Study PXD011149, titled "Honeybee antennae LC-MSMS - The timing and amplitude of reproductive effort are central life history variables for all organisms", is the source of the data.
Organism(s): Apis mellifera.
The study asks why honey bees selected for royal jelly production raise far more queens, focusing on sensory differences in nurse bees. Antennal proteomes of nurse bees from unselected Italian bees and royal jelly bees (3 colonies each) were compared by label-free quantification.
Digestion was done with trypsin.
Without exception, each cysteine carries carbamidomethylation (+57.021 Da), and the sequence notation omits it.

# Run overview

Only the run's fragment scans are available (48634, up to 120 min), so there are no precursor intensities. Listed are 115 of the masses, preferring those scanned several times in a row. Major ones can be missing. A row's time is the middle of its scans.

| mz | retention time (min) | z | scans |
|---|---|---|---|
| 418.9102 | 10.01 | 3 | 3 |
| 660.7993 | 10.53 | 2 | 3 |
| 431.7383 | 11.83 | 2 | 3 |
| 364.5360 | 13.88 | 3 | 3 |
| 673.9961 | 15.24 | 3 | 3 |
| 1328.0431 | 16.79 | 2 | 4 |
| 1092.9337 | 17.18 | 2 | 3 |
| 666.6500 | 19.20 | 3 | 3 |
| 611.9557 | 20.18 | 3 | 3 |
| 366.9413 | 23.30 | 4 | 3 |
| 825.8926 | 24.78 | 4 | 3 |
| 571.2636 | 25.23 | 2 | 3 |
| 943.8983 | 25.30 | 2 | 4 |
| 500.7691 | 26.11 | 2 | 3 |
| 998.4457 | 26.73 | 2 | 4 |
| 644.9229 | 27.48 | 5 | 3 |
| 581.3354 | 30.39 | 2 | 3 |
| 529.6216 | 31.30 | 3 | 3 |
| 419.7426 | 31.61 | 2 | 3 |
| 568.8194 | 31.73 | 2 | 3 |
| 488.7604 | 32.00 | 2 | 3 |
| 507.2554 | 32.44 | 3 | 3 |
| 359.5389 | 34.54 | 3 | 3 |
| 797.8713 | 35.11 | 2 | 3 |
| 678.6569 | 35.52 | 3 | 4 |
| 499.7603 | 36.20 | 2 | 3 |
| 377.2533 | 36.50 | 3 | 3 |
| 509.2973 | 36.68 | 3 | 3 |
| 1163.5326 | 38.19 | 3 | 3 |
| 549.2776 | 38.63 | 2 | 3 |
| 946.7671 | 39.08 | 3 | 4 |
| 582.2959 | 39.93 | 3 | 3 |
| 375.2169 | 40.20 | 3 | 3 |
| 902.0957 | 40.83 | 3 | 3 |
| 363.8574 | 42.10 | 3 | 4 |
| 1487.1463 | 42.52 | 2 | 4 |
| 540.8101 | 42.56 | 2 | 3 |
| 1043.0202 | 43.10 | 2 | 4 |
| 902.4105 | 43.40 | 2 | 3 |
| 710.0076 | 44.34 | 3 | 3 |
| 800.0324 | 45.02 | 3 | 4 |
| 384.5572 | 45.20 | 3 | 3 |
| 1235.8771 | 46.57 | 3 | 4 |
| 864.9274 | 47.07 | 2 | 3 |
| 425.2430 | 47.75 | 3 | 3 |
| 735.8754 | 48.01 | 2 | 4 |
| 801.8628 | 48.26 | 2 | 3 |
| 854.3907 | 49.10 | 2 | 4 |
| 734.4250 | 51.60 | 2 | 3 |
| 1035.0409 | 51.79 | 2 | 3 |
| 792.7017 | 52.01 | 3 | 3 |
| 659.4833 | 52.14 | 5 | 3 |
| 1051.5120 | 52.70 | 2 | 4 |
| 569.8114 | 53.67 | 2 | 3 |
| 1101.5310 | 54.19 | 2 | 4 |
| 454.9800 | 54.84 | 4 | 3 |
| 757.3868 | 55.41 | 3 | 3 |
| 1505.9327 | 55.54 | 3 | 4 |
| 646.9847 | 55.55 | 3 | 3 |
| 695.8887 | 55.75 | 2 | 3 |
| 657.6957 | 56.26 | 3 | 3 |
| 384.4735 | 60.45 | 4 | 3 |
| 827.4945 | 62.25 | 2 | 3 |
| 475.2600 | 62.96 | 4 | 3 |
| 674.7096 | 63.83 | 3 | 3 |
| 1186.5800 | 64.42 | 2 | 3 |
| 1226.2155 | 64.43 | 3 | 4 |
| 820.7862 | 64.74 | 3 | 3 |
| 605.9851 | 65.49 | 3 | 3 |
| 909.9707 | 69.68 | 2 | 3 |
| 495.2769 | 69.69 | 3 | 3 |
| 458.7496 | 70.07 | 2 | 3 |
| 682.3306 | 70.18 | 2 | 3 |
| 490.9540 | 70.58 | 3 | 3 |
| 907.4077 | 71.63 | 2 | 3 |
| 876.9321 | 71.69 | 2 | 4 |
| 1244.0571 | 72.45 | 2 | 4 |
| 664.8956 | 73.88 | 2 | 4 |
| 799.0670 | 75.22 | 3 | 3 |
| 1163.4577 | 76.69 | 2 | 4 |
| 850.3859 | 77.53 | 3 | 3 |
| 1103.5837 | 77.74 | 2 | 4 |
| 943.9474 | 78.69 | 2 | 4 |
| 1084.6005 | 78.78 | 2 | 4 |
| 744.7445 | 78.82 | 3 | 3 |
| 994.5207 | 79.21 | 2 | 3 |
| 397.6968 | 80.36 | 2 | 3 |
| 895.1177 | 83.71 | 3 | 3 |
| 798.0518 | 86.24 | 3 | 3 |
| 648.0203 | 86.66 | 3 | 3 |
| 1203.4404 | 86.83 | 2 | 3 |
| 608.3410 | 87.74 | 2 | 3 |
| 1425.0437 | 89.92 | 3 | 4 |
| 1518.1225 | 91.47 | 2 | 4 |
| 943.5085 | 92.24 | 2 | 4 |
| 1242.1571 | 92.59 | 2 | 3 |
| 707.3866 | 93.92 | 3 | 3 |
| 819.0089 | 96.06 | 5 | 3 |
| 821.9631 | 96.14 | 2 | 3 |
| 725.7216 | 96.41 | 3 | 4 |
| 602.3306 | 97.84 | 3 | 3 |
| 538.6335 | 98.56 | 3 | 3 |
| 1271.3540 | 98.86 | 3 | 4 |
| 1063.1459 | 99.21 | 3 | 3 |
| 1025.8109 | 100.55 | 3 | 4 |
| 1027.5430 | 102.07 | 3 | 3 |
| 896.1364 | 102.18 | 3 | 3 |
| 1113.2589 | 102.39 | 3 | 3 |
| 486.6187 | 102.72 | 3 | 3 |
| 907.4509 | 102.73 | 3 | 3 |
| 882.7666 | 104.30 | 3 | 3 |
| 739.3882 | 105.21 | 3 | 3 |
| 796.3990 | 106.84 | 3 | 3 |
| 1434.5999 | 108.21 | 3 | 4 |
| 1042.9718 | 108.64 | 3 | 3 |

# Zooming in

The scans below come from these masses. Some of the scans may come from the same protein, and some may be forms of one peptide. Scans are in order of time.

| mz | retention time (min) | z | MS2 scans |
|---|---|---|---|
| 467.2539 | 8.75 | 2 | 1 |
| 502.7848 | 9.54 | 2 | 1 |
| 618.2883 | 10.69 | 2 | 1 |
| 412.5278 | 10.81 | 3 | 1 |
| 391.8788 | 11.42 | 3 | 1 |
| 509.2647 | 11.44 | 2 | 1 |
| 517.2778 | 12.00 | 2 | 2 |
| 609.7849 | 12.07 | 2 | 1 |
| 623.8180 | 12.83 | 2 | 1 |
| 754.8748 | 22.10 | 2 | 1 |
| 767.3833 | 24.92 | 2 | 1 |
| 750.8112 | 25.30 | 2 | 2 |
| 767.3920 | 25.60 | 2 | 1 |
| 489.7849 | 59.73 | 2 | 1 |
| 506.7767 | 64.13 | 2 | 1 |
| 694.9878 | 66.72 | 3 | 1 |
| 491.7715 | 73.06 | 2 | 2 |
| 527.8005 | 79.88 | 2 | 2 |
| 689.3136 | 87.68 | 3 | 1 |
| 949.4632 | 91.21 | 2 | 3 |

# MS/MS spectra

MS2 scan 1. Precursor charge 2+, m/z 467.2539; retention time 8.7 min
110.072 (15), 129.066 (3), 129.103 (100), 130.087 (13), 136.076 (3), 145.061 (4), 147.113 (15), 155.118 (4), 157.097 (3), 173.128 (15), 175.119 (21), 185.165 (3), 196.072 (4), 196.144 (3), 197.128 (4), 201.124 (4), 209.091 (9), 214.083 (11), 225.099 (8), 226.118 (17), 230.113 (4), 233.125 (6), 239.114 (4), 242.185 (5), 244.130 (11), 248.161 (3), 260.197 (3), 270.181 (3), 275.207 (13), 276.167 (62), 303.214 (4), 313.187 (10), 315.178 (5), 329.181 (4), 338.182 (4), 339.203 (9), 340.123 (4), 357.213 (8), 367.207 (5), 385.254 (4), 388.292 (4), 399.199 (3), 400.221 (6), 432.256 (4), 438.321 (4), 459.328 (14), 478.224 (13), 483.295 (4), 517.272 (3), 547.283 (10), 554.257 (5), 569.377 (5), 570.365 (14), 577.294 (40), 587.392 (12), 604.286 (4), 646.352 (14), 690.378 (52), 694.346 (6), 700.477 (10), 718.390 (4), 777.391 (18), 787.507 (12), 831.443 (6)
Annotated peaks:
y1 +R 175.12
y2 +T 276.17
y4 +SD 478.22
y5 +V 577.29
y6 +L 690.38
b2 +DK 244.13
b3 +L 357.21
b2-H2O 226.12
b3-H2O 339.20
Likeliest peptide: DKLVSDTR
Probability: 0.99
Source protein: Microtubule-associated protein futsch isoform X1 (LOC409051, A0A7M7L2Y3)

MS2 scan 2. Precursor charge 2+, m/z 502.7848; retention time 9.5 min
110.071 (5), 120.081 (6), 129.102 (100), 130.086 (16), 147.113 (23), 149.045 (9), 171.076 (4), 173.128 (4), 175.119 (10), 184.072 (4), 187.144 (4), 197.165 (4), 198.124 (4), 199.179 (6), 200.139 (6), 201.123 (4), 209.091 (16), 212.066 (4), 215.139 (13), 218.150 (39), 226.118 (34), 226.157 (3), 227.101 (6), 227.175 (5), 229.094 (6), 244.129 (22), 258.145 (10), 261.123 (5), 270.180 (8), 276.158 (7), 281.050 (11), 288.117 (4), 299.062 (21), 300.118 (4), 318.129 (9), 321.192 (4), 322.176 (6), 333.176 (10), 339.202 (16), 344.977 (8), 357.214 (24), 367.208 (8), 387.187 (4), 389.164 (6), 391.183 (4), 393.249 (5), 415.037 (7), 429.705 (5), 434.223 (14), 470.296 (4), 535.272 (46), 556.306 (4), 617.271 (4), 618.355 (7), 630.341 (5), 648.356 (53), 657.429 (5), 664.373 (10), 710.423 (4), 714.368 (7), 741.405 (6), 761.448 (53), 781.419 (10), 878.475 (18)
Annotated peaks:
y1 +K 147.11
y2 +A 218.15
y3 +D 333.18
y4 +T 434.22
y5 +T 535.27
y6 +I 648.36
b2 +DK 244.13
b3 +L 357.21
b4 +I 470.30
y1-H2O 129.10
y1-NH3 130.09
y2-H2O 200.14
y2-NH3 201.12
y6-H2O 630.34
b2-H2O 226.12
b2-NH3 227.10
b3-H2O 339.20
internal IT-CO 187.14
internal LI-CO 199.18
internal IT 215.14
internal LI 227.18
internal TDA 288.12
internal TTD-H2O 300.12
internal TTD 318.13
internal TTDA 389.16
Likeliest peptide: DKLITTDAK
Probability: 0.99
Source protein: Microtubule-associated protein futsch isoform X1 (LOC409051, A0A7M7L2Y3)

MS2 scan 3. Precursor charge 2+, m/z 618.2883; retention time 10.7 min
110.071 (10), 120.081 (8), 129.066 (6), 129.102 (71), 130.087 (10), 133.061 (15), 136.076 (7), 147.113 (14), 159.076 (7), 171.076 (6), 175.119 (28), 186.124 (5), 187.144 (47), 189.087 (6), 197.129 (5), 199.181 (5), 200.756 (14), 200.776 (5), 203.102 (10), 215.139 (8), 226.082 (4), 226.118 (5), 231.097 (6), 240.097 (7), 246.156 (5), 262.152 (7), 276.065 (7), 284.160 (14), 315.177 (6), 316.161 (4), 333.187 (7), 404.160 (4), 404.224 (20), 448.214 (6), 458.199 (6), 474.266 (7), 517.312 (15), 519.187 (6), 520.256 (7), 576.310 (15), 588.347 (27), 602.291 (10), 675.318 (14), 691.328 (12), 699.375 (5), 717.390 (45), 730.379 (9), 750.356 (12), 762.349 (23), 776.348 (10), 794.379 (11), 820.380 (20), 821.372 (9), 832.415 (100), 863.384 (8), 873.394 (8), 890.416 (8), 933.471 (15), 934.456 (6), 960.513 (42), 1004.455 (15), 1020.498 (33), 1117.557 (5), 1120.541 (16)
Annotated peaks:
y1 +R 175.12
y2 +A 246.16
y3 +S 333.19
y4 +A 404.22
y5 +I 517.31
y6 +A 588.35
y7 +E 717.39
y8 +D 832.42
y9 +K 960.51
y10 +C 1120.54
b2 +DC 276.07
b3 +K 404.16
b4 +D 519.19
y3-H2O 315.18
y3-NH3 316.16
y7-H2O 699.38
Likeliest peptide: DCKDEAIASAR
Probability: 0.99
Source protein: Microtubule-associated protein futsch isoform X1 (LOC409051, A0A7M7L2Y3)

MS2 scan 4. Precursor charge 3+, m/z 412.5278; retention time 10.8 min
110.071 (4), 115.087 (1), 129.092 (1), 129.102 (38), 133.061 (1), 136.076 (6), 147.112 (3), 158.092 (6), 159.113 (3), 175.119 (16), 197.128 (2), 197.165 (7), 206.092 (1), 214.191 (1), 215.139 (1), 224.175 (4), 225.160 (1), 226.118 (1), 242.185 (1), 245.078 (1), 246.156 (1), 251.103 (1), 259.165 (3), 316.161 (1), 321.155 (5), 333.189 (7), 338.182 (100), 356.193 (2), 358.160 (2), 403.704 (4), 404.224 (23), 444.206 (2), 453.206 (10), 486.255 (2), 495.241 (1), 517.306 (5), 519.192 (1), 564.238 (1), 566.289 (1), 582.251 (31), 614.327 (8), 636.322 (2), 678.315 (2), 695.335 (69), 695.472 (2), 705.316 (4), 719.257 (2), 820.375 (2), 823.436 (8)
Same neutral mass as scan 3, at another charge and at about the same time. Shared peaks include scan 3's b4, y1, y2, y3, y4 and y5.
Annotated peaks:
y1 +R 175.12
y2 +A 246.16
y3 +S 333.19
y4 +A 404.22
y5 +I 517.31
b4 519.19
b6 +EA 719.26
y1-NH3 158.09
y3-NH3 316.16
Likeliest peptide: DCKDEAIASAR
Probability: 0.99
Source protein: Microtubule-associated protein futsch isoform X1 (LOC409051, A0A7M7L2Y3)

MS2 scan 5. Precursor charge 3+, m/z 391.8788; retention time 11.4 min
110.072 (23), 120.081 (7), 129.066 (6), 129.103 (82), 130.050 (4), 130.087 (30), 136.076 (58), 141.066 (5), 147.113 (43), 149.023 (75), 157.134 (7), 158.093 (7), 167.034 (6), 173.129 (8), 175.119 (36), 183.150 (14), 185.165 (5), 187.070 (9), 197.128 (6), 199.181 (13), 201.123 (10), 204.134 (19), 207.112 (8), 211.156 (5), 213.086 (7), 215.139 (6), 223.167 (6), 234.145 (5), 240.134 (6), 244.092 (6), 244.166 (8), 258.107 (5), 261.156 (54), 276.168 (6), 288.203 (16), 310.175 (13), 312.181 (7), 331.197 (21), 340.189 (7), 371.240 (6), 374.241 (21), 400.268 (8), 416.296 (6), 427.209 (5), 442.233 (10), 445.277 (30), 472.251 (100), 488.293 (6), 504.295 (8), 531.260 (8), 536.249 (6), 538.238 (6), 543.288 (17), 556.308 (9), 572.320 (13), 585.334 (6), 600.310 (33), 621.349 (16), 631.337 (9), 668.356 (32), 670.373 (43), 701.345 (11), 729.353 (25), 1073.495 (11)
Annotated peaks:
y1 +K 147.11
y2 +G 204.13
y3 +G 261.16
y4 +L 374.24
y5 +A 445.28
y7 +GE 631.34
b4 472.25
b5 +A 543.29
b6 +G 600.31
b7 +E 729.35
y1-H2O 129.10
y1-NH3 130.09
y6-H2O 556.31
b2-NH3^2 120.08
internal DAG 244.09
internal AGE 258.11
Likeliest peptide: RVTDAGEALGGK
Probability: 0.99
Source protein: Microtubule-associated protein futsch isoform X1 (LOC409051, A0A7M7L2Y3)

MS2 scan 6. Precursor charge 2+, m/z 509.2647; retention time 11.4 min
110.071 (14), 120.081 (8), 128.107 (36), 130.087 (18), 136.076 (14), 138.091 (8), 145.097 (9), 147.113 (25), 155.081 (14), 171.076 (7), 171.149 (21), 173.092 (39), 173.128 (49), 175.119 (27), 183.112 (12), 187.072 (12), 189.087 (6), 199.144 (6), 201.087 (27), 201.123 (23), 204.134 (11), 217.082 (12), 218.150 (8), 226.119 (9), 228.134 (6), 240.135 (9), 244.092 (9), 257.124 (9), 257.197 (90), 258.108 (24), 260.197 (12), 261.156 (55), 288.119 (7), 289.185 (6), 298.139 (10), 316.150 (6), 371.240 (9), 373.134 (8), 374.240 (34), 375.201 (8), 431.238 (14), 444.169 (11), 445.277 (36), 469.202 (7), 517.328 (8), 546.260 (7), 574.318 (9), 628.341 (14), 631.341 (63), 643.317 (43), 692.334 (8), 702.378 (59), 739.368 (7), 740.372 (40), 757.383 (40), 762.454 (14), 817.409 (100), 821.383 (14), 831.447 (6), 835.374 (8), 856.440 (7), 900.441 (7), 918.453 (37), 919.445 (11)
Relative to scan 5, the neutral mass is about 156.10 Da lighter. Recurring here: that scan's y1, y2, y3, y4, y5 and y7. Shifted by that mass: scan 5's b4 to 316.15 (b3 here).
Annotated peaks:
y1 +K 147.11
y2 +G 204.13
y3 +G 261.16
y4 +L 374.24
y5 +A 445.28
y6 +E 574.32
y7 +G 631.34
y8 +A 702.38
y9 +D 817.41
y10 +T 918.45
b2 +VT 201.12
b3 +D 316.15
y1-NH3 130.09
y10-H2O 900.44
b2-H2O 183.11
b3-H2O 298.14
b8-H2O 739.37
a2 173.13
internal EA-CO 173.09
internal DA 187.07
internal TD-CO 189.09
internal EA 201.09
internal TD 217.08
internal LGG 228.13
internal DAG 244.09
internal AGE 258.11
internal TDA 288.12
internal DAGE 373.13
Likeliest peptide: VTDAGEALGGK
Probability: 0.99
Source protein: Microtubule-associated protein futsch isoform X1 (LOC409051, A0A7M7L2Y3)

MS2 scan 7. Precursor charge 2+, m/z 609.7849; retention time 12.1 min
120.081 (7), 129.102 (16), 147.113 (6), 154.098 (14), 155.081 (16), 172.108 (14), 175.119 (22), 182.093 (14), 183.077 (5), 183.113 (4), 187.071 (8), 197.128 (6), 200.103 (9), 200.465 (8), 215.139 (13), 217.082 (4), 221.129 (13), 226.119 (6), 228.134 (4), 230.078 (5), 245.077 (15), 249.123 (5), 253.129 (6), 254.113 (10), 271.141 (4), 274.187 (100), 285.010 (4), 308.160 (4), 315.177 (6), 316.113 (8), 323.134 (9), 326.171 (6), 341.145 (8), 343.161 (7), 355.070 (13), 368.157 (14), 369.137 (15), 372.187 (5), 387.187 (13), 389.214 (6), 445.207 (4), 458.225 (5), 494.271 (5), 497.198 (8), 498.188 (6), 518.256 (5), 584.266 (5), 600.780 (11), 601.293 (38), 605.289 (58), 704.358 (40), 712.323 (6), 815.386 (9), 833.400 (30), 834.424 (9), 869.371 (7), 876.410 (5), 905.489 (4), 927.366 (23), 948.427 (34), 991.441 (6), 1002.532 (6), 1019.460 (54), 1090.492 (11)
Annotated peaks:
y1 +R 175.12
y2 +V 274.19
y3 +D 389.21
y4 +E 518.26
y5 +S 605.29
y6 +V 704.36
y7 +E 833.40
y8 +D 948.43
y9 +A 1019.46
y10 +A 1090.49
b2 +QA 200.10
b3 +A 271.14
y3-NH3 372.19
y7-H2O 815.39
b2-H2O 182.09
b2-NH3 183.08
b3-H2O 253.13
b3-NH3 254.11
b4-H2O 368.16
b4-NH3 369.14
b5-H2O 497.20
b5-NH3 498.19
b9-H2O 927.37
a2 172.11
precursor-H2O^2 600.78
internal AD 187.07
internal SE 217.08
internal DE 245.08
internal ADE 316.11
Likeliest peptide: QAADEVSEDVR
Probability: 0.99
Source protein: Microtubule-associated protein futsch isoform X1 (LOC409051, A0A7M7L2Y3)

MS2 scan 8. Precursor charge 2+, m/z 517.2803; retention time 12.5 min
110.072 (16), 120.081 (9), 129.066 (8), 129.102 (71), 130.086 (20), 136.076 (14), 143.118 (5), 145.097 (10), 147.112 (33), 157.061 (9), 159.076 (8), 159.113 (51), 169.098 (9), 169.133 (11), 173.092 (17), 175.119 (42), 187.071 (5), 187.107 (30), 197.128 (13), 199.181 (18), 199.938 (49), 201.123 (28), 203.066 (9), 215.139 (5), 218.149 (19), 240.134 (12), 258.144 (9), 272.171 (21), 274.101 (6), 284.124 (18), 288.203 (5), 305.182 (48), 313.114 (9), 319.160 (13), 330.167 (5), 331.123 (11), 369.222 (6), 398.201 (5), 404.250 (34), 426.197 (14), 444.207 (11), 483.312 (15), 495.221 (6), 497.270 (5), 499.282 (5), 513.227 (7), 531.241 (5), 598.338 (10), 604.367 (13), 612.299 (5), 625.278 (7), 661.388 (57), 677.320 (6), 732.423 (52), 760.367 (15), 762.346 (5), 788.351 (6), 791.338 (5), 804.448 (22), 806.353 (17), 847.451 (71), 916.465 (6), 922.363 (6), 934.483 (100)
Annotated peaks:
y1 +K 147.11
y2 +A 218.15
y3 +S 305.18
y4 +V 404.25
y6 +SL 604.37
y7 +G 661.39
y8 +A 732.42
y9 +D 847.45
y10 +S 934.48
b2 +VS 187.11
y1-H2O 129.10
y1-NH3 130.09
y2-NH3 201.12
y10-H2O 916.47
b2-H2O 169.10
b3-H2O 284.12
b7-H2O 612.30
a2 159.11
internal AG 129.07
internal SA 159.08
internal DA 187.07
internal SD 203.07
internal GSL-H2O 240.13
internal GSL 258.14
internal SDA 274.10
internal SDAG 331.12
Likeliest peptide: VSDAGSLVSAK
Probability: 0.99
Source protein: Microtubule-associated protein futsch isoform X1 (LOC409051, A0A7M7L2Y3)

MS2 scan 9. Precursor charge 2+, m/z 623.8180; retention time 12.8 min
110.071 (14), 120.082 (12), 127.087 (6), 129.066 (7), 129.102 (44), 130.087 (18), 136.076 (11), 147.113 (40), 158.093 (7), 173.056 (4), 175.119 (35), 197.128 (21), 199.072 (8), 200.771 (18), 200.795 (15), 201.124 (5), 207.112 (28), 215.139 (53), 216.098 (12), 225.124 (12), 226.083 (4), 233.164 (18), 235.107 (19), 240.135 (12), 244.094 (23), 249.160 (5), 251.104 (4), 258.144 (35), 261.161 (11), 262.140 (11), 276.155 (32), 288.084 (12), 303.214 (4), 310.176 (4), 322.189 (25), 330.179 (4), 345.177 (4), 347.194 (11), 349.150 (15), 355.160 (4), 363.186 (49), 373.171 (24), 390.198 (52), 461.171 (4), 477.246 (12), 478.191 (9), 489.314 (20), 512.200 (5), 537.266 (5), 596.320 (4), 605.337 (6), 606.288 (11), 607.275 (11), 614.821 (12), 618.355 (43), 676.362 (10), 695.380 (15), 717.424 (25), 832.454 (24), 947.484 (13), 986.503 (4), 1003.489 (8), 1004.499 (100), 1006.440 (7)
Annotated peaks:
y1 +R 175.12
y2 +K 303.21
y4 +SV 489.31
y5 +E 618.36
y6 +V 717.42
y7 +D 832.45
y8 +D 947.48
y9 +G 1004.50
y1-NH3 158.09
b2-H2O 225.12
b5-H2O 512.20
a2 215.14
internal GDD 288.08
Likeliest peptide: EIGDDVESVKR
Probability: 0.99
Source protein: Microtubule-associated protein futsch isoform X1 (LOC409051, A0A7M7L2Y3)

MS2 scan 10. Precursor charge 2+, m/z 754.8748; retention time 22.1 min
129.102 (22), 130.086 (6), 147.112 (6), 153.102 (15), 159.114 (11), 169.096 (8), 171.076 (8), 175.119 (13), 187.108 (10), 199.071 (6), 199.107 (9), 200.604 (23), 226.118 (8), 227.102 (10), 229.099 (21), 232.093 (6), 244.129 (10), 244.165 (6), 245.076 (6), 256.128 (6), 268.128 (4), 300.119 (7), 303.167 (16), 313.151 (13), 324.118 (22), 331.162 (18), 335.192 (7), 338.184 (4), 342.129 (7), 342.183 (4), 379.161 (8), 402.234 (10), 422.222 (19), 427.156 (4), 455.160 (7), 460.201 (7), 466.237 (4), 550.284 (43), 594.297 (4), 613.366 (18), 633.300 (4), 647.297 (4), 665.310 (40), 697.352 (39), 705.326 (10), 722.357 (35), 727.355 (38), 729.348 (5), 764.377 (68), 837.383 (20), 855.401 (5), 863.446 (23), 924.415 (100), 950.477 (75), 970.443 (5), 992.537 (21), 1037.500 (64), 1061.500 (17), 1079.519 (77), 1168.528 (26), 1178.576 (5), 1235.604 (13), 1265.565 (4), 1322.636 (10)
Annotated peaks:
y1 +K 147.11
y3 +ST 335.19
y4 +S 422.22
y6 +GA 550.28
y7 +D 665.31
y8 +V 764.38
y9 +V 863.45
y10 +S 950.48
y11 +E 1079.52
y12 +V 1178.58
y13 +G 1235.60
y14 +S 1322.64
b2 +VS 187.11
b4 +SG 331.16
y1-H2O 129.10
y1-NH3 130.09
y7-H2O 647.30
y11-H2O 1061.50
b2-H2O 169.10
b3-H2O 256.13
b4-H2O 313.15
b8-H2O 727.36
a2 159.11
a4 303.17
internal SGV-H2O 226.12
internal SSG 232.09
internal SGV 244.13
Likeliest peptide: VSSGVESVVDGASSTK
Probability: 0.99
Source protein: Microtubule-associated protein futsch isoform X1 (LOC409051, A0A7M7L2Y3)
Probable second peptide in the scan: EDPMLSDQQQYR (2+), giving y1 175.12, b2 245.08, y2 338.18, b3 342.13, y3 466.24, y4 594.30, y5 722.36, y6 837.38, y7 924.42, y8 1037.50

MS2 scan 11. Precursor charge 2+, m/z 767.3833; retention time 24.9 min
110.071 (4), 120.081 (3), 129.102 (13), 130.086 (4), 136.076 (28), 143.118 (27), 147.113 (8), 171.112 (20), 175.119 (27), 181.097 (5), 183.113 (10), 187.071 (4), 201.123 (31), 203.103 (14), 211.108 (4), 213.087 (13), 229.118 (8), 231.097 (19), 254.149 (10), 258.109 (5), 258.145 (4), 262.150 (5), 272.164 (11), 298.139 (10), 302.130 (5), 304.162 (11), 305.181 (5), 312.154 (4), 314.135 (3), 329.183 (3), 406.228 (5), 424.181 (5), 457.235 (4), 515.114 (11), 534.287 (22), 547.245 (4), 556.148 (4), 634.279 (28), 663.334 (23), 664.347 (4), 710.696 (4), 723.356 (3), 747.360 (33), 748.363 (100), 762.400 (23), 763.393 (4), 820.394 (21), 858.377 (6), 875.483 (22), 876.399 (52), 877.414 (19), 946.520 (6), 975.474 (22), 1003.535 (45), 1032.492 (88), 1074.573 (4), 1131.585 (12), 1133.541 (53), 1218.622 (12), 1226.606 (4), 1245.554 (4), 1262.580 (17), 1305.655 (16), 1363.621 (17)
Annotated peaks:
y1 +K 147.11
y3 +SA 305.18
y4 +T 406.23
y6 +GA 534.29
y7 +E 663.33
y8 +V 762.40
y9 +L 875.48
y10 +A 946.52
y11 +G 1003.54
y12 +A 1074.57
y13 +G 1131.59
y14 +S 1218.62
y15 +S 1305.66
b2 +EV 229.12
y1-H2O 129.10
y1-NH3 130.09
b2-H2O 211.11
b3-H2O 298.14
a2 201.12
internal EGA 258.11
Likeliest peptide: EVSSGAGALVEGATSAK
Probability: 0.90
Source protein: Microtubule-associated protein futsch isoform X1 (LOC409051, A0A7M7L2Y3)

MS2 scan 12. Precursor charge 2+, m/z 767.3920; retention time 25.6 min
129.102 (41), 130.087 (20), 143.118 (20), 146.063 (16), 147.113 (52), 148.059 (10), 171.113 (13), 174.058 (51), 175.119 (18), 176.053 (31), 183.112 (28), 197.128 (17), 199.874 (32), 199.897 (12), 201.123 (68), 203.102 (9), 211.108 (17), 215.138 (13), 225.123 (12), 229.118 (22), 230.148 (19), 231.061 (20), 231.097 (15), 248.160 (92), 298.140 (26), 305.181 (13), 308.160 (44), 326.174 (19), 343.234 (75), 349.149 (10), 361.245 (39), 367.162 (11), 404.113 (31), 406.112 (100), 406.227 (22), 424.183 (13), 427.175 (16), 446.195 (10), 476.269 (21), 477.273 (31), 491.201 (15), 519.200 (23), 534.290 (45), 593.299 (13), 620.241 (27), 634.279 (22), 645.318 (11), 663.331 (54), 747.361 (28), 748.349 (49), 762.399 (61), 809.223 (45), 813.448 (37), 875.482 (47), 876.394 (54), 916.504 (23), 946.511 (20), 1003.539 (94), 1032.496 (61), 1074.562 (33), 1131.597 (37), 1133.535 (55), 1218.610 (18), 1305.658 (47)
Same precursor as scan 11. The peaks in common include scan 11's y8, y9, y10, y11, y12, y13, y14 and y15.
Annotated peaks:
y1 +K 147.11
y3 +SA 305.18
y4 +T 406.23
y5 +A 477.27
y6 +G 534.29
y7 +E 663.33
y8 +V 762.40
y9 +L 875.48
y10 +A 946.51
y11 +G 1003.54
y12 +A 1074.56
y13 +G 1131.60
y14 +S 1218.61
y15 +S 1305.66
b2 +EV 229.12
y1-H2O 129.10
y1-NH3 130.09
y7-H2O 645.32
b2-H2O 211.11
b3-H2O 298.14
a2 201.12
Likeliest peptide: EVSSGAGALVEGATSAK
Probability: 0.99
Source protein: Microtubule-associated protein futsch isoform X1 (LOC409051, A0A7M7L2Y3)

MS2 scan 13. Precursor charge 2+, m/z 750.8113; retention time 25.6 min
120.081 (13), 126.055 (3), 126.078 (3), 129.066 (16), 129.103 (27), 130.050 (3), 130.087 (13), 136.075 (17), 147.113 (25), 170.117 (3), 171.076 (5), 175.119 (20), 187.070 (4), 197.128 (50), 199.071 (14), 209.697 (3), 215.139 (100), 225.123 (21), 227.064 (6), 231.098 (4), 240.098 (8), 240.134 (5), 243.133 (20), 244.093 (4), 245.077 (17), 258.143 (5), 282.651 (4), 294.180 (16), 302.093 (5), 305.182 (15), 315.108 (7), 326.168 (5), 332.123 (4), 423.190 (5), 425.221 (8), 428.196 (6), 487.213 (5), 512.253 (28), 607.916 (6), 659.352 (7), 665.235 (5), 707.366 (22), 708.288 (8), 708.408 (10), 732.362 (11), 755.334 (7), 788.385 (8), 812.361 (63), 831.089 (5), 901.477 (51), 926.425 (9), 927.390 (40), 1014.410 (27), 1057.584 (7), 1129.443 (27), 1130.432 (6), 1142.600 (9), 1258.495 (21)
Annotated peaks:
y1 +K 147.11
y2 +F 294.18
y3 +M 425.22
y4 +S 512.25
y7 +GGE 755.33
y8 +G 812.36
y9 +D 927.39
y10 +S 1014.41
y11 +D 1129.44
y12 +E 1258.50
b2 +EI 243.13
b4 +ED 487.21
y1-H2O 129.10
y1-NH3 130.09
b2-H2O 225.12
a2 215.14
internal GE 187.07
internal ED-H2O 227.06
internal GGE 244.09
internal ED 245.08
immonium F 120.08
Likeliest peptide: EIEDSDGGGESMFK
Probability: 0.99
Source protein: Microtubule-associated protein futsch isoform X1 (LOC409051, A0A7M7L2Y3)

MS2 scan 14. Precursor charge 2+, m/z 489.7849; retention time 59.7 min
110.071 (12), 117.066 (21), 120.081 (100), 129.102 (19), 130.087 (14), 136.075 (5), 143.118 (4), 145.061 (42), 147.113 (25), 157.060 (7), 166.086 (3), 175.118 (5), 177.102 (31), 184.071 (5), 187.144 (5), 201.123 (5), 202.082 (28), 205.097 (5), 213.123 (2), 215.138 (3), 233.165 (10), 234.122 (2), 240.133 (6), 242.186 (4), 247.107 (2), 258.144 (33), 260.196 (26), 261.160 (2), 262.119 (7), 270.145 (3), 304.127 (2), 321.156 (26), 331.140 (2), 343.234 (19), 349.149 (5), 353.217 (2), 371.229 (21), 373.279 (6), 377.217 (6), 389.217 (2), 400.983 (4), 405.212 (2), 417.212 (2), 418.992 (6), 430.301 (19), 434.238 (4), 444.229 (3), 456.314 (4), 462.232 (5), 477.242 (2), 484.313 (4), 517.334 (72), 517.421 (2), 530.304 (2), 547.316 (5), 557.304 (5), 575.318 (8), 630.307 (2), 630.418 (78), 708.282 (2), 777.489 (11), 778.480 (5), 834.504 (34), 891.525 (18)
Annotated peaks:
y1 +K 147.11
y2 +I 260.20
y3 +L 373.28
y4 +G 430.30
y5 +S 517.33
y6 +L 630.42
y7 +F 777.49
y8 +G 834.50
y9 +G 891.53
b2 +SG 145.06
b3 +G 202.08
b4 +F 349.15
b5 +L 462.23
y1-H2O 129.10
y1-NH3 130.09
y2-H2O 242.19
b3-H2O 184.07
b4-H2O 331.14
b5-H2O 444.23
a2 117.07
a4 321.16
a5 434.24
internal GF-CO 177.10
internal LS 201.12
internal GF 205.10
internal FL-CO 233.17
internal LSG-H2O 240.13
internal LSG 258.14
internal FL 261.16
internal GGF 262.12
internal LSGL 371.23
internal GFLS 405.21
immonium F 120.08
Likeliest peptide: SGGFLSGLIK
Probability: 0.90
Alternatives: GSGFLSGLLK (confidence 0.10)
Source protein: Microtubule-associated protein futsch isoform X1 (LOC409051, A0A7M7L2Y3)

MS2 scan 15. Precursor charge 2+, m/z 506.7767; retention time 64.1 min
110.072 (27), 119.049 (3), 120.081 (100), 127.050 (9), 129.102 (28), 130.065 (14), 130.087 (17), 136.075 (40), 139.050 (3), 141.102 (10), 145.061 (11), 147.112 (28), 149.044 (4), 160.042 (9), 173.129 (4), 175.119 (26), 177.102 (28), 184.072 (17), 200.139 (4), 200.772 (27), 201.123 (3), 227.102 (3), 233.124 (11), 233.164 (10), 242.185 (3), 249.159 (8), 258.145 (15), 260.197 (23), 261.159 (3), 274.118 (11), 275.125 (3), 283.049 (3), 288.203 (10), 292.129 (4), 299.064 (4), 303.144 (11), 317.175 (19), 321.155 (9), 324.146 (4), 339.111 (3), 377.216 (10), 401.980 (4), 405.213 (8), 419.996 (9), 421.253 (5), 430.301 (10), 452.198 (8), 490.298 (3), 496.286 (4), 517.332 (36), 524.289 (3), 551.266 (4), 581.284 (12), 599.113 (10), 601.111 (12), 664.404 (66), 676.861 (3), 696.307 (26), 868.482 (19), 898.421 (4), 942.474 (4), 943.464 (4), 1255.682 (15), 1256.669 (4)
Annotated peaks:
y1 +K 147.11
y2 +L 260.20
y4 +GL 430.30
y5 +S 517.33
y6 +F 664.40
y8 +GF 868.48
b2 +GS 145.06
y1-H2O 129.10
y1-NH3 130.09
y2-H2O 242.19
b2-H2O 127.05
b3-H2O 184.07
internal SGL 258.15
internal SGF-H2O 274.12
internal SGF 292.13
internal FSGL 405.21
immonium F 120.08
Likeliest peptide: GSGFFSGLLK
Probability: 0.99
Source protein: Microtubule-associated protein futsch isoform X1 (LOC409051, A0A7M7L2Y3)

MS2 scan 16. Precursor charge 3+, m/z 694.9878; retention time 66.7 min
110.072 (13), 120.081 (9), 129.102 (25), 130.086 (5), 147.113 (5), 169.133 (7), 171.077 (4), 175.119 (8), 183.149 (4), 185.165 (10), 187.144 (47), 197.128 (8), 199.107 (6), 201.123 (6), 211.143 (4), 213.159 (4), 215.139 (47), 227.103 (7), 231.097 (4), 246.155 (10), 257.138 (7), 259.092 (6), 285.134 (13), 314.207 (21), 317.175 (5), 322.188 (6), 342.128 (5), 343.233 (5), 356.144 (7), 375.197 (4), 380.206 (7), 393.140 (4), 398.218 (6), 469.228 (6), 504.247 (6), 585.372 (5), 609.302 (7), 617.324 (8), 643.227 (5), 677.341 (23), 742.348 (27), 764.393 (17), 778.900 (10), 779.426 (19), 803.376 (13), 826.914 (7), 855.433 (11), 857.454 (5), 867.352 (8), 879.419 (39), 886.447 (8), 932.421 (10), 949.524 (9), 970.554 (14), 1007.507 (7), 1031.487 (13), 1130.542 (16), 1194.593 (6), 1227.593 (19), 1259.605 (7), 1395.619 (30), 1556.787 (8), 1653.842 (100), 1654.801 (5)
Annotated peaks:
y1 +R 175.12
y2 +A 246.16
y3 +E 375.20
y4 +E 504.25
y5 +L 617.32
y6 +F 764.39
y7 +D 879.42
y8 +K 1007.51
y12 1395.62
immonium F 120.08
Likeliest peptide: QSTEEISDDAKDFLEEAR
Probability: 0.99
Source protein: Microtubule-associated protein futsch isoform X1 (LOC409051, A0A7M7L2Y3)
Probable second peptide in the scan: TIVIPPSLQVVEGHSAEFR (3+), giving b2 215.14, b3 314.21, y2 322.19, y5 609.30, y7 803.38, y8 932.42, y9 1031.49

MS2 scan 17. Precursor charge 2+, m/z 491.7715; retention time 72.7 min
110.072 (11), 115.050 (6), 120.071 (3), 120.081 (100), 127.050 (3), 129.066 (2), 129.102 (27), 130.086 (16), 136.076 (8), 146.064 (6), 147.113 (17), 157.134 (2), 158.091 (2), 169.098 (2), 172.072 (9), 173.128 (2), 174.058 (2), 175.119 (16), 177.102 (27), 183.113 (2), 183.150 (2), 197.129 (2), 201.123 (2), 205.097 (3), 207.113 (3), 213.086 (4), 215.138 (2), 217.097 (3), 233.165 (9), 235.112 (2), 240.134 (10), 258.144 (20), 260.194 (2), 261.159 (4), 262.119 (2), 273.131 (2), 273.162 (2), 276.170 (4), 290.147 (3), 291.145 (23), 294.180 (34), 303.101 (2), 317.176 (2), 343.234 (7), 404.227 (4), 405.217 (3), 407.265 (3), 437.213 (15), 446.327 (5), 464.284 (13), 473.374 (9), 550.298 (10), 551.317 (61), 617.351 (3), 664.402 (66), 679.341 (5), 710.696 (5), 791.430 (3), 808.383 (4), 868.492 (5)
Annotated peaks:
y1 +K 147.11
y2 +F 294.18
y3 +L 407.27
y4 +G 464.28
y5 +S 551.32
y6 +L 664.40
y8 +GF 868.49
b2 +GG 115.05
b3 +G 172.07
y1-H2O 129.10
y1-NH3 130.09
y2-H2O 276.17
internal LS-CO 173.13
internal GF-CO 177.10
internal LS-H2O 183.11
internal LS 201.12
internal GF 205.10
internal FL-CO 233.17
internal LSG-H2O 240.13
internal LSG 258.14
internal FL 261.16
internal GGF 262.12
immonium F 120.08
Likeliest peptide: GGGFLSGLFK
Probability: 0.99
Source protein: Microtubule-associated protein futsch isoform X1 (LOC409051, A0A7M7L2Y3)

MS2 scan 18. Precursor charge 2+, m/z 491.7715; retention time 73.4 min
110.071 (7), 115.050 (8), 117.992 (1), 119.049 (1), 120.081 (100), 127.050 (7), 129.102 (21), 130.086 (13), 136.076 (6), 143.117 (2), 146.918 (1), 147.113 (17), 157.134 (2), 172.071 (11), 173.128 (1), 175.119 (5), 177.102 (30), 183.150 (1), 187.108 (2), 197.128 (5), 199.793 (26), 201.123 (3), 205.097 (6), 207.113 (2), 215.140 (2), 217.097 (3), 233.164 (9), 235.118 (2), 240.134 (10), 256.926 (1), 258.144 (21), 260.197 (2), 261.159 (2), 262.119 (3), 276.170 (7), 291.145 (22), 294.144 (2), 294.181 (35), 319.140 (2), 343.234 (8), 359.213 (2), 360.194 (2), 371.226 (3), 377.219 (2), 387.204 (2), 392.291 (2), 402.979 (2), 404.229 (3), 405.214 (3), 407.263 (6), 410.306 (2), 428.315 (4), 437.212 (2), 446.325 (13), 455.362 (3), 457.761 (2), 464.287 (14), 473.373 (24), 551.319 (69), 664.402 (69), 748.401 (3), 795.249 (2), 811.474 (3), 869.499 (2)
The same precursor as scan 17. Shared peaks include that scan's b2, b3, y1, y2, y3, y4, y5 and y6.
Annotated peaks:
y1 +K 147.11
y2 +F 294.18
y3 +L 407.26
y4 +G 464.29
y5 +S 551.32
y6 +L 664.40
y7 +F 811.47
b2 +GG 115.05
b3 +G 172.07
b4 +F 319.14
y1-H2O 129.10
y1-NH3 130.09
y2-H2O 276.17
a4 291.15
internal LS-CO 173.13
internal GF-CO 177.10
internal LS 201.12
internal GF 205.10
internal FL-CO 233.16
internal LSG-H2O 240.13
internal LSG 258.14
internal FL 261.16
internal GGF 262.12
internal LSGL 371.23
internal GFLS 405.21
immonium F 120.08
Likeliest peptide: GGGFLSGLFK
Probability: 0.99
Source protein: Microtubule-associated protein futsch isoform X1 (LOC409051, A0A7M7L2Y3)

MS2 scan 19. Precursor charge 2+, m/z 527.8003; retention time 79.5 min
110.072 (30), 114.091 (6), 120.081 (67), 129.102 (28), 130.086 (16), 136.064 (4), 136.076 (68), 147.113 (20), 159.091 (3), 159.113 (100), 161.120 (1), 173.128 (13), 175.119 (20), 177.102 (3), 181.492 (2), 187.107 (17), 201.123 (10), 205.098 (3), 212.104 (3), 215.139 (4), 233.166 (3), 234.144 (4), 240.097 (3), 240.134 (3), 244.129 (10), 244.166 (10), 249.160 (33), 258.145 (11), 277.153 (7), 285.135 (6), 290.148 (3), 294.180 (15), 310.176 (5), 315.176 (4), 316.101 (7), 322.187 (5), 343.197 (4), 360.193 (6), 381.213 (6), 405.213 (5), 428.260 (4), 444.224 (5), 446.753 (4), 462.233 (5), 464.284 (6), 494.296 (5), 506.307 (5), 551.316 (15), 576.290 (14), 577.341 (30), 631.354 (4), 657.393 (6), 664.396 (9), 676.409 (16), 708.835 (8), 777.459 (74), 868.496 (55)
Annotated peaks:
y1 +K 147.11
y2 +F 294.18
y4 +GL 464.28
y5 +S 551.32
y6 +L 664.40
y8 +GF 868.50
b2 +SV 187.11
b3 +G 244.13
y1-H2O 129.10
y1-NH3 130.09
y2-NH3 277.15
a2 159.11
internal LS-CO 173.13
internal GF-CO 177.10
internal LS 201.12
internal GF 205.10
internal LSG-H2O 240.13
internal LSG 258.15
internal GFLS 405.21
immonium F 120.08
Likeliest peptide: SVGFLSGLFK
Probability: 0.99
Source protein: Microtubule-associated protein futsch isoform X1 (LOC409051, A0A7M7L2Y3)

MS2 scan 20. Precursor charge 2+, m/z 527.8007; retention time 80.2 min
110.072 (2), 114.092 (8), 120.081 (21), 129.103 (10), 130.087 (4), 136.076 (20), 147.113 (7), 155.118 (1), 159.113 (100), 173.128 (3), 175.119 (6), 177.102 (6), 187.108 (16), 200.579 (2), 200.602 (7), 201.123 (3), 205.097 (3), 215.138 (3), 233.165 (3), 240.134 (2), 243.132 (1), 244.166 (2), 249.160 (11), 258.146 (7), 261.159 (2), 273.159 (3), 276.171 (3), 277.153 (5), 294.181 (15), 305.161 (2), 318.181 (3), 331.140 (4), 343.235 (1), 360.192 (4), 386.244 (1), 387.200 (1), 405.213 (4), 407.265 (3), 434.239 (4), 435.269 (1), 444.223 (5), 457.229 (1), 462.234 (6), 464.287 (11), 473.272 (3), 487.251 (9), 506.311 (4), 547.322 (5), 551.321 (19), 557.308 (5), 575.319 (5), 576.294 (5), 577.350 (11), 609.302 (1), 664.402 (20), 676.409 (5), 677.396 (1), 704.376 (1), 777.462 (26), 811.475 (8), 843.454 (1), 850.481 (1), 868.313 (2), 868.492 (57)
The same precursor as scan 19. The peaks in common include that scan's b2, y1, y2, y4, y5, y6 and y8.
Annotated peaks:
y1 +K 147.11
y2 +F 294.18
y3 +L 407.27
y4 +G 464.29
y5 +S 551.32
y6 +L 664.40
y7 +F 811.48
y8 +G 868.49
b2 +SV 187.11
y1-H2O 129.10
y1-NH3 130.09
y2-H2O 276.17
y2-NH3 277.15
y8-H2O 850.48
a2 159.11
internal LS-CO 173.13
internal GF-CO 177.10
internal LS 201.12
internal GF 205.10
internal FL-CO 233.17
internal LSG-H2O 240.13
internal LSG 258.15
internal FL 261.16
internal GFL 318.18
internal GFLS 405.21
immonium F 120.08
Likeliest peptide: SVGFLSGLFK
Probability: 0.99
Source protein: Microtubule-associated protein futsch isoform X1 (LOC409051, A0A7M7L2Y3)

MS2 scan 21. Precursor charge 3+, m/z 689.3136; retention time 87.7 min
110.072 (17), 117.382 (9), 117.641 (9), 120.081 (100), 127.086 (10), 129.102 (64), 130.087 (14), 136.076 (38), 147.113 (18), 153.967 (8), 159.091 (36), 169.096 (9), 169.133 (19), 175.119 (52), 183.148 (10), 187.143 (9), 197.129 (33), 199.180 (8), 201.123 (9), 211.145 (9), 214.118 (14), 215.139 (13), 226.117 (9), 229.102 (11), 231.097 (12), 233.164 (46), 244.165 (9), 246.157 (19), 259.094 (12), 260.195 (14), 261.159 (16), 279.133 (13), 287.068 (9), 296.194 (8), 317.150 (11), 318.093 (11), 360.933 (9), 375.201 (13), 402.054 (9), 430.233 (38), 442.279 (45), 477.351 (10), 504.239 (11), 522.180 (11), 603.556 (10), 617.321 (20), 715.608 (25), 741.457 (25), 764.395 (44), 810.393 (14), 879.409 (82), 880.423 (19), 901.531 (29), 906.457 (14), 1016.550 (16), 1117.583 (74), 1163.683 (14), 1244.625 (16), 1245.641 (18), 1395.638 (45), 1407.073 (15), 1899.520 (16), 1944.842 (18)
Against scan 16, this peptide measures about 17.02 Da lighter. Shared peaks include scan 16's y1, y2, y3, y4, y5, y6, y7 and y12.
Annotated peaks:
y1 +R 175.12
y2 +A 246.16
y3 +E 375.20
y4 +E 504.24
y5 +L 617.32
y6 +F 764.40
y7 +D 879.41
y12 1395.64
y14-H2O^2 810.39
internal SDD 318.09
immonium F 120.08
Likeliest peptide: [Gln->pyro-Glu]-QSTEEISDDAKDFLEEAR
Probability: 0.90
Source protein: Microtubule-associated protein futsch isoform X1 (LOC409051, A0A7M7L2Y3)

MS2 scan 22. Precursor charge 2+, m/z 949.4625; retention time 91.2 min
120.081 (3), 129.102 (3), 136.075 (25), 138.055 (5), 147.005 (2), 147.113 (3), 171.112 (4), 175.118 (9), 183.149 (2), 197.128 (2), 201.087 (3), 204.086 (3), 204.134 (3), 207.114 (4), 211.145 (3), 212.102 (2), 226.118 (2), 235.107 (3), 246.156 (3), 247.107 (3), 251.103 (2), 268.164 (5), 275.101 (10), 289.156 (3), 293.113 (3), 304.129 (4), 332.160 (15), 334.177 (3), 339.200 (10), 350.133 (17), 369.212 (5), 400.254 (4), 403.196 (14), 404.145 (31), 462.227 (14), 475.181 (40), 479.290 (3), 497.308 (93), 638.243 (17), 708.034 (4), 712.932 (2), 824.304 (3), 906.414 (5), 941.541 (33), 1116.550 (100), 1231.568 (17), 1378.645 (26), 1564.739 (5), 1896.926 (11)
Annotated peaks:
y1 +R 175.12
y2 +A 246.16
y4 +SE 462.23
y8 906.41
y10 +PL 1116.55
y11 +D 1231.57
y12 +F 1378.65
y14 +SV 1564.74
b2 +VA 171.11
b3 +Y 334.18
b4-H2O 403.20
immonium F 120.08
immonium Y 136.08
Likeliest peptide: VAYSVFDPLSELDSEAR
Probability: 0.99
Source protein: Microtubule-associated protein futsch isoform X1 (LOC409051, A0A7M7L2Y3)

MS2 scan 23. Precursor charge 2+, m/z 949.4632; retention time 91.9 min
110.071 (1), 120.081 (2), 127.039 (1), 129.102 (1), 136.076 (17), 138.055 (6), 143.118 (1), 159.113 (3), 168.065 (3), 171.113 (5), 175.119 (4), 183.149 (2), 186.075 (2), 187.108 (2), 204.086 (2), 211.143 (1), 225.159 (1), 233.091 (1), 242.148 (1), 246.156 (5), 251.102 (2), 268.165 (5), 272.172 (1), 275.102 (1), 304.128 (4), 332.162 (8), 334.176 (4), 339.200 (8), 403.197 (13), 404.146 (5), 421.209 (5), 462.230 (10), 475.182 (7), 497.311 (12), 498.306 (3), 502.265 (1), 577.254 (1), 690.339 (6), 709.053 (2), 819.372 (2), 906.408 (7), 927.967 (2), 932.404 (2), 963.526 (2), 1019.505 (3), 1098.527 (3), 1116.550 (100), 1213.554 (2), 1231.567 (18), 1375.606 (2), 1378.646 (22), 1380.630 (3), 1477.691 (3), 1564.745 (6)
The same precursor as scan 22. Recurring here: scan 22's y1, y2, y4, y8, y10, y11, y12 and y14.
Annotated peaks:
y1 +R 175.12
y2 +A 246.16
y4 +SE 462.23
y5 +D 577.25
y6 +L 690.34
y7 +E 819.37
y8 +S 906.41
y9 +L 1019.51
y10 +P 1116.55
y11 +D 1231.57
y12 +F 1378.65
y13 +V 1477.69
y14 +S 1564.75
b2 +VA 171.11
b3 +Y 334.18
b4 +S 421.21
y10-H2O 1098.53
y11-H2O 1213.55
b4-H2O 403.20
b5-H2O 502.27
a2 143.12
internal SV-CO 159.11
internal PL-CO 183.15
internal SV 187.11
internal PL 211.14
internal YS-H2O 233.09
internal YS 251.10
immonium F 120.08
immonium Y 136.08
Likeliest peptide: VAYSVFDPLSELDSEAR
Probability: 0.99
Source protein: Microtubule-associated protein futsch isoform X1 (LOC409051, A0A7M7L2Y3)

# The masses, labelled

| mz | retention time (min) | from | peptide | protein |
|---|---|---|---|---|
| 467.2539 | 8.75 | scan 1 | DKLVSDTR | Microtubule-associated protein futsch isoform X1 (A0A7M7L2Y3) |
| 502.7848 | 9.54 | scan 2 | DKLITTDAK | Microtubule-associated protein futsch isoform X1 (A0A7M7L2Y3) |
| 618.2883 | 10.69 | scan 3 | DCKDEAIASAR | Microtubule-associated protein futsch isoform X1 (A0A7M7L2Y3) |
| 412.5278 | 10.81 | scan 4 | DCKDEAIASAR | Microtubule-associated protein futsch isoform X1 (A0A7M7L2Y3) |
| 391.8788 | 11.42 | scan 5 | RVTDAGEALGGK | Microtubule-associated protein futsch isoform X1 (A0A7M7L2Y3) |
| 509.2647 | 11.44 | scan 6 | VTDAGEALGGK | Microtubule-associated protein futsch isoform X1 (A0A7M7L2Y3) |
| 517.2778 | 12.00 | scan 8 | VSDAGSLVSAK | Microtubule-associated protein futsch isoform X1 (A0A7M7L2Y3) |
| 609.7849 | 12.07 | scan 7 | QAADEVSEDVR | Microtubule-associated protein futsch isoform X1 (A0A7M7L2Y3) |
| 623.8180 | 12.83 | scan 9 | EIGDDVESVKR | Microtubule-associated protein futsch isoform X1 (A0A7M7L2Y3) |
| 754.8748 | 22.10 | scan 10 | VSSGVESVVDGASSTK | Microtubule-associated protein futsch isoform X1 (A0A7M7L2Y3) |
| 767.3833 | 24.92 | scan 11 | EVSSGAGALVEGATSAK | Microtubule-associated protein futsch isoform X1 (A0A7M7L2Y3) |
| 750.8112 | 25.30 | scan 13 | EIEDSDGGGESMFK | Microtubule-associated protein futsch isoform X1 (A0A7M7L2Y3) |
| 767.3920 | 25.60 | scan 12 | EVSSGAGALVEGATSAK | Microtubule-associated protein futsch isoform X1 (A0A7M7L2Y3) |
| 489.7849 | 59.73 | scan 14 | SGGFLSGLIK | Microtubule-associated protein futsch isoform X1 (A0A7M7L2Y3) |
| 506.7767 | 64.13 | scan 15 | GSGFFSGLLK | Microtubule-associated protein futsch isoform X1 (A0A7M7L2Y3) |
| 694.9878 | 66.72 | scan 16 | QSTEEISDDAKDFLEEAR | Microtubule-associated protein futsch isoform X1 (A0A7M7L2Y3) |
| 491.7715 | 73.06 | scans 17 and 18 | GGGFLSGLFK | Microtubule-associated protein futsch isoform X1 (A0A7M7L2Y3) |
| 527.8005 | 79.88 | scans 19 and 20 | SVGFLSGLFK | Microtubule-associated protein futsch isoform X1 (A0A7M7L2Y3) |
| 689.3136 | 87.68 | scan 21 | [Gln->pyro-Glu]-QSTEEISDDAKDFLEEAR | Microtubule-associated protein futsch isoform X1 (A0A7M7L2Y3) |
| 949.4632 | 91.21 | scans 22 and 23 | VAYSVFDPLSELDSEAR | Microtubule-associated protein futsch isoform X1 (A0A7M7L2Y3) |

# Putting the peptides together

- Scans 1, 2, 3, 4, 5, 6, 7, 8, 9, 10, 11, 12, 13, 14, 15, 16, 17, 18, 19, 20, 21, 22 and 23: 17 peptides of Microtubule-associated protein futsch isoform X1 (LOC409051, A0A7M7L2Y3). These scans cover residues 3843-3852, 3856-3873, 4064-4074, 4141-4152, 4288-4297, 4410-4417, 4478-4493, 4626-4636, 4685-4712, 4819-4827, 4906-4915, 5067-5077, 5136-5145, 5542-5558 and 5565-5578 of its 6124 residues.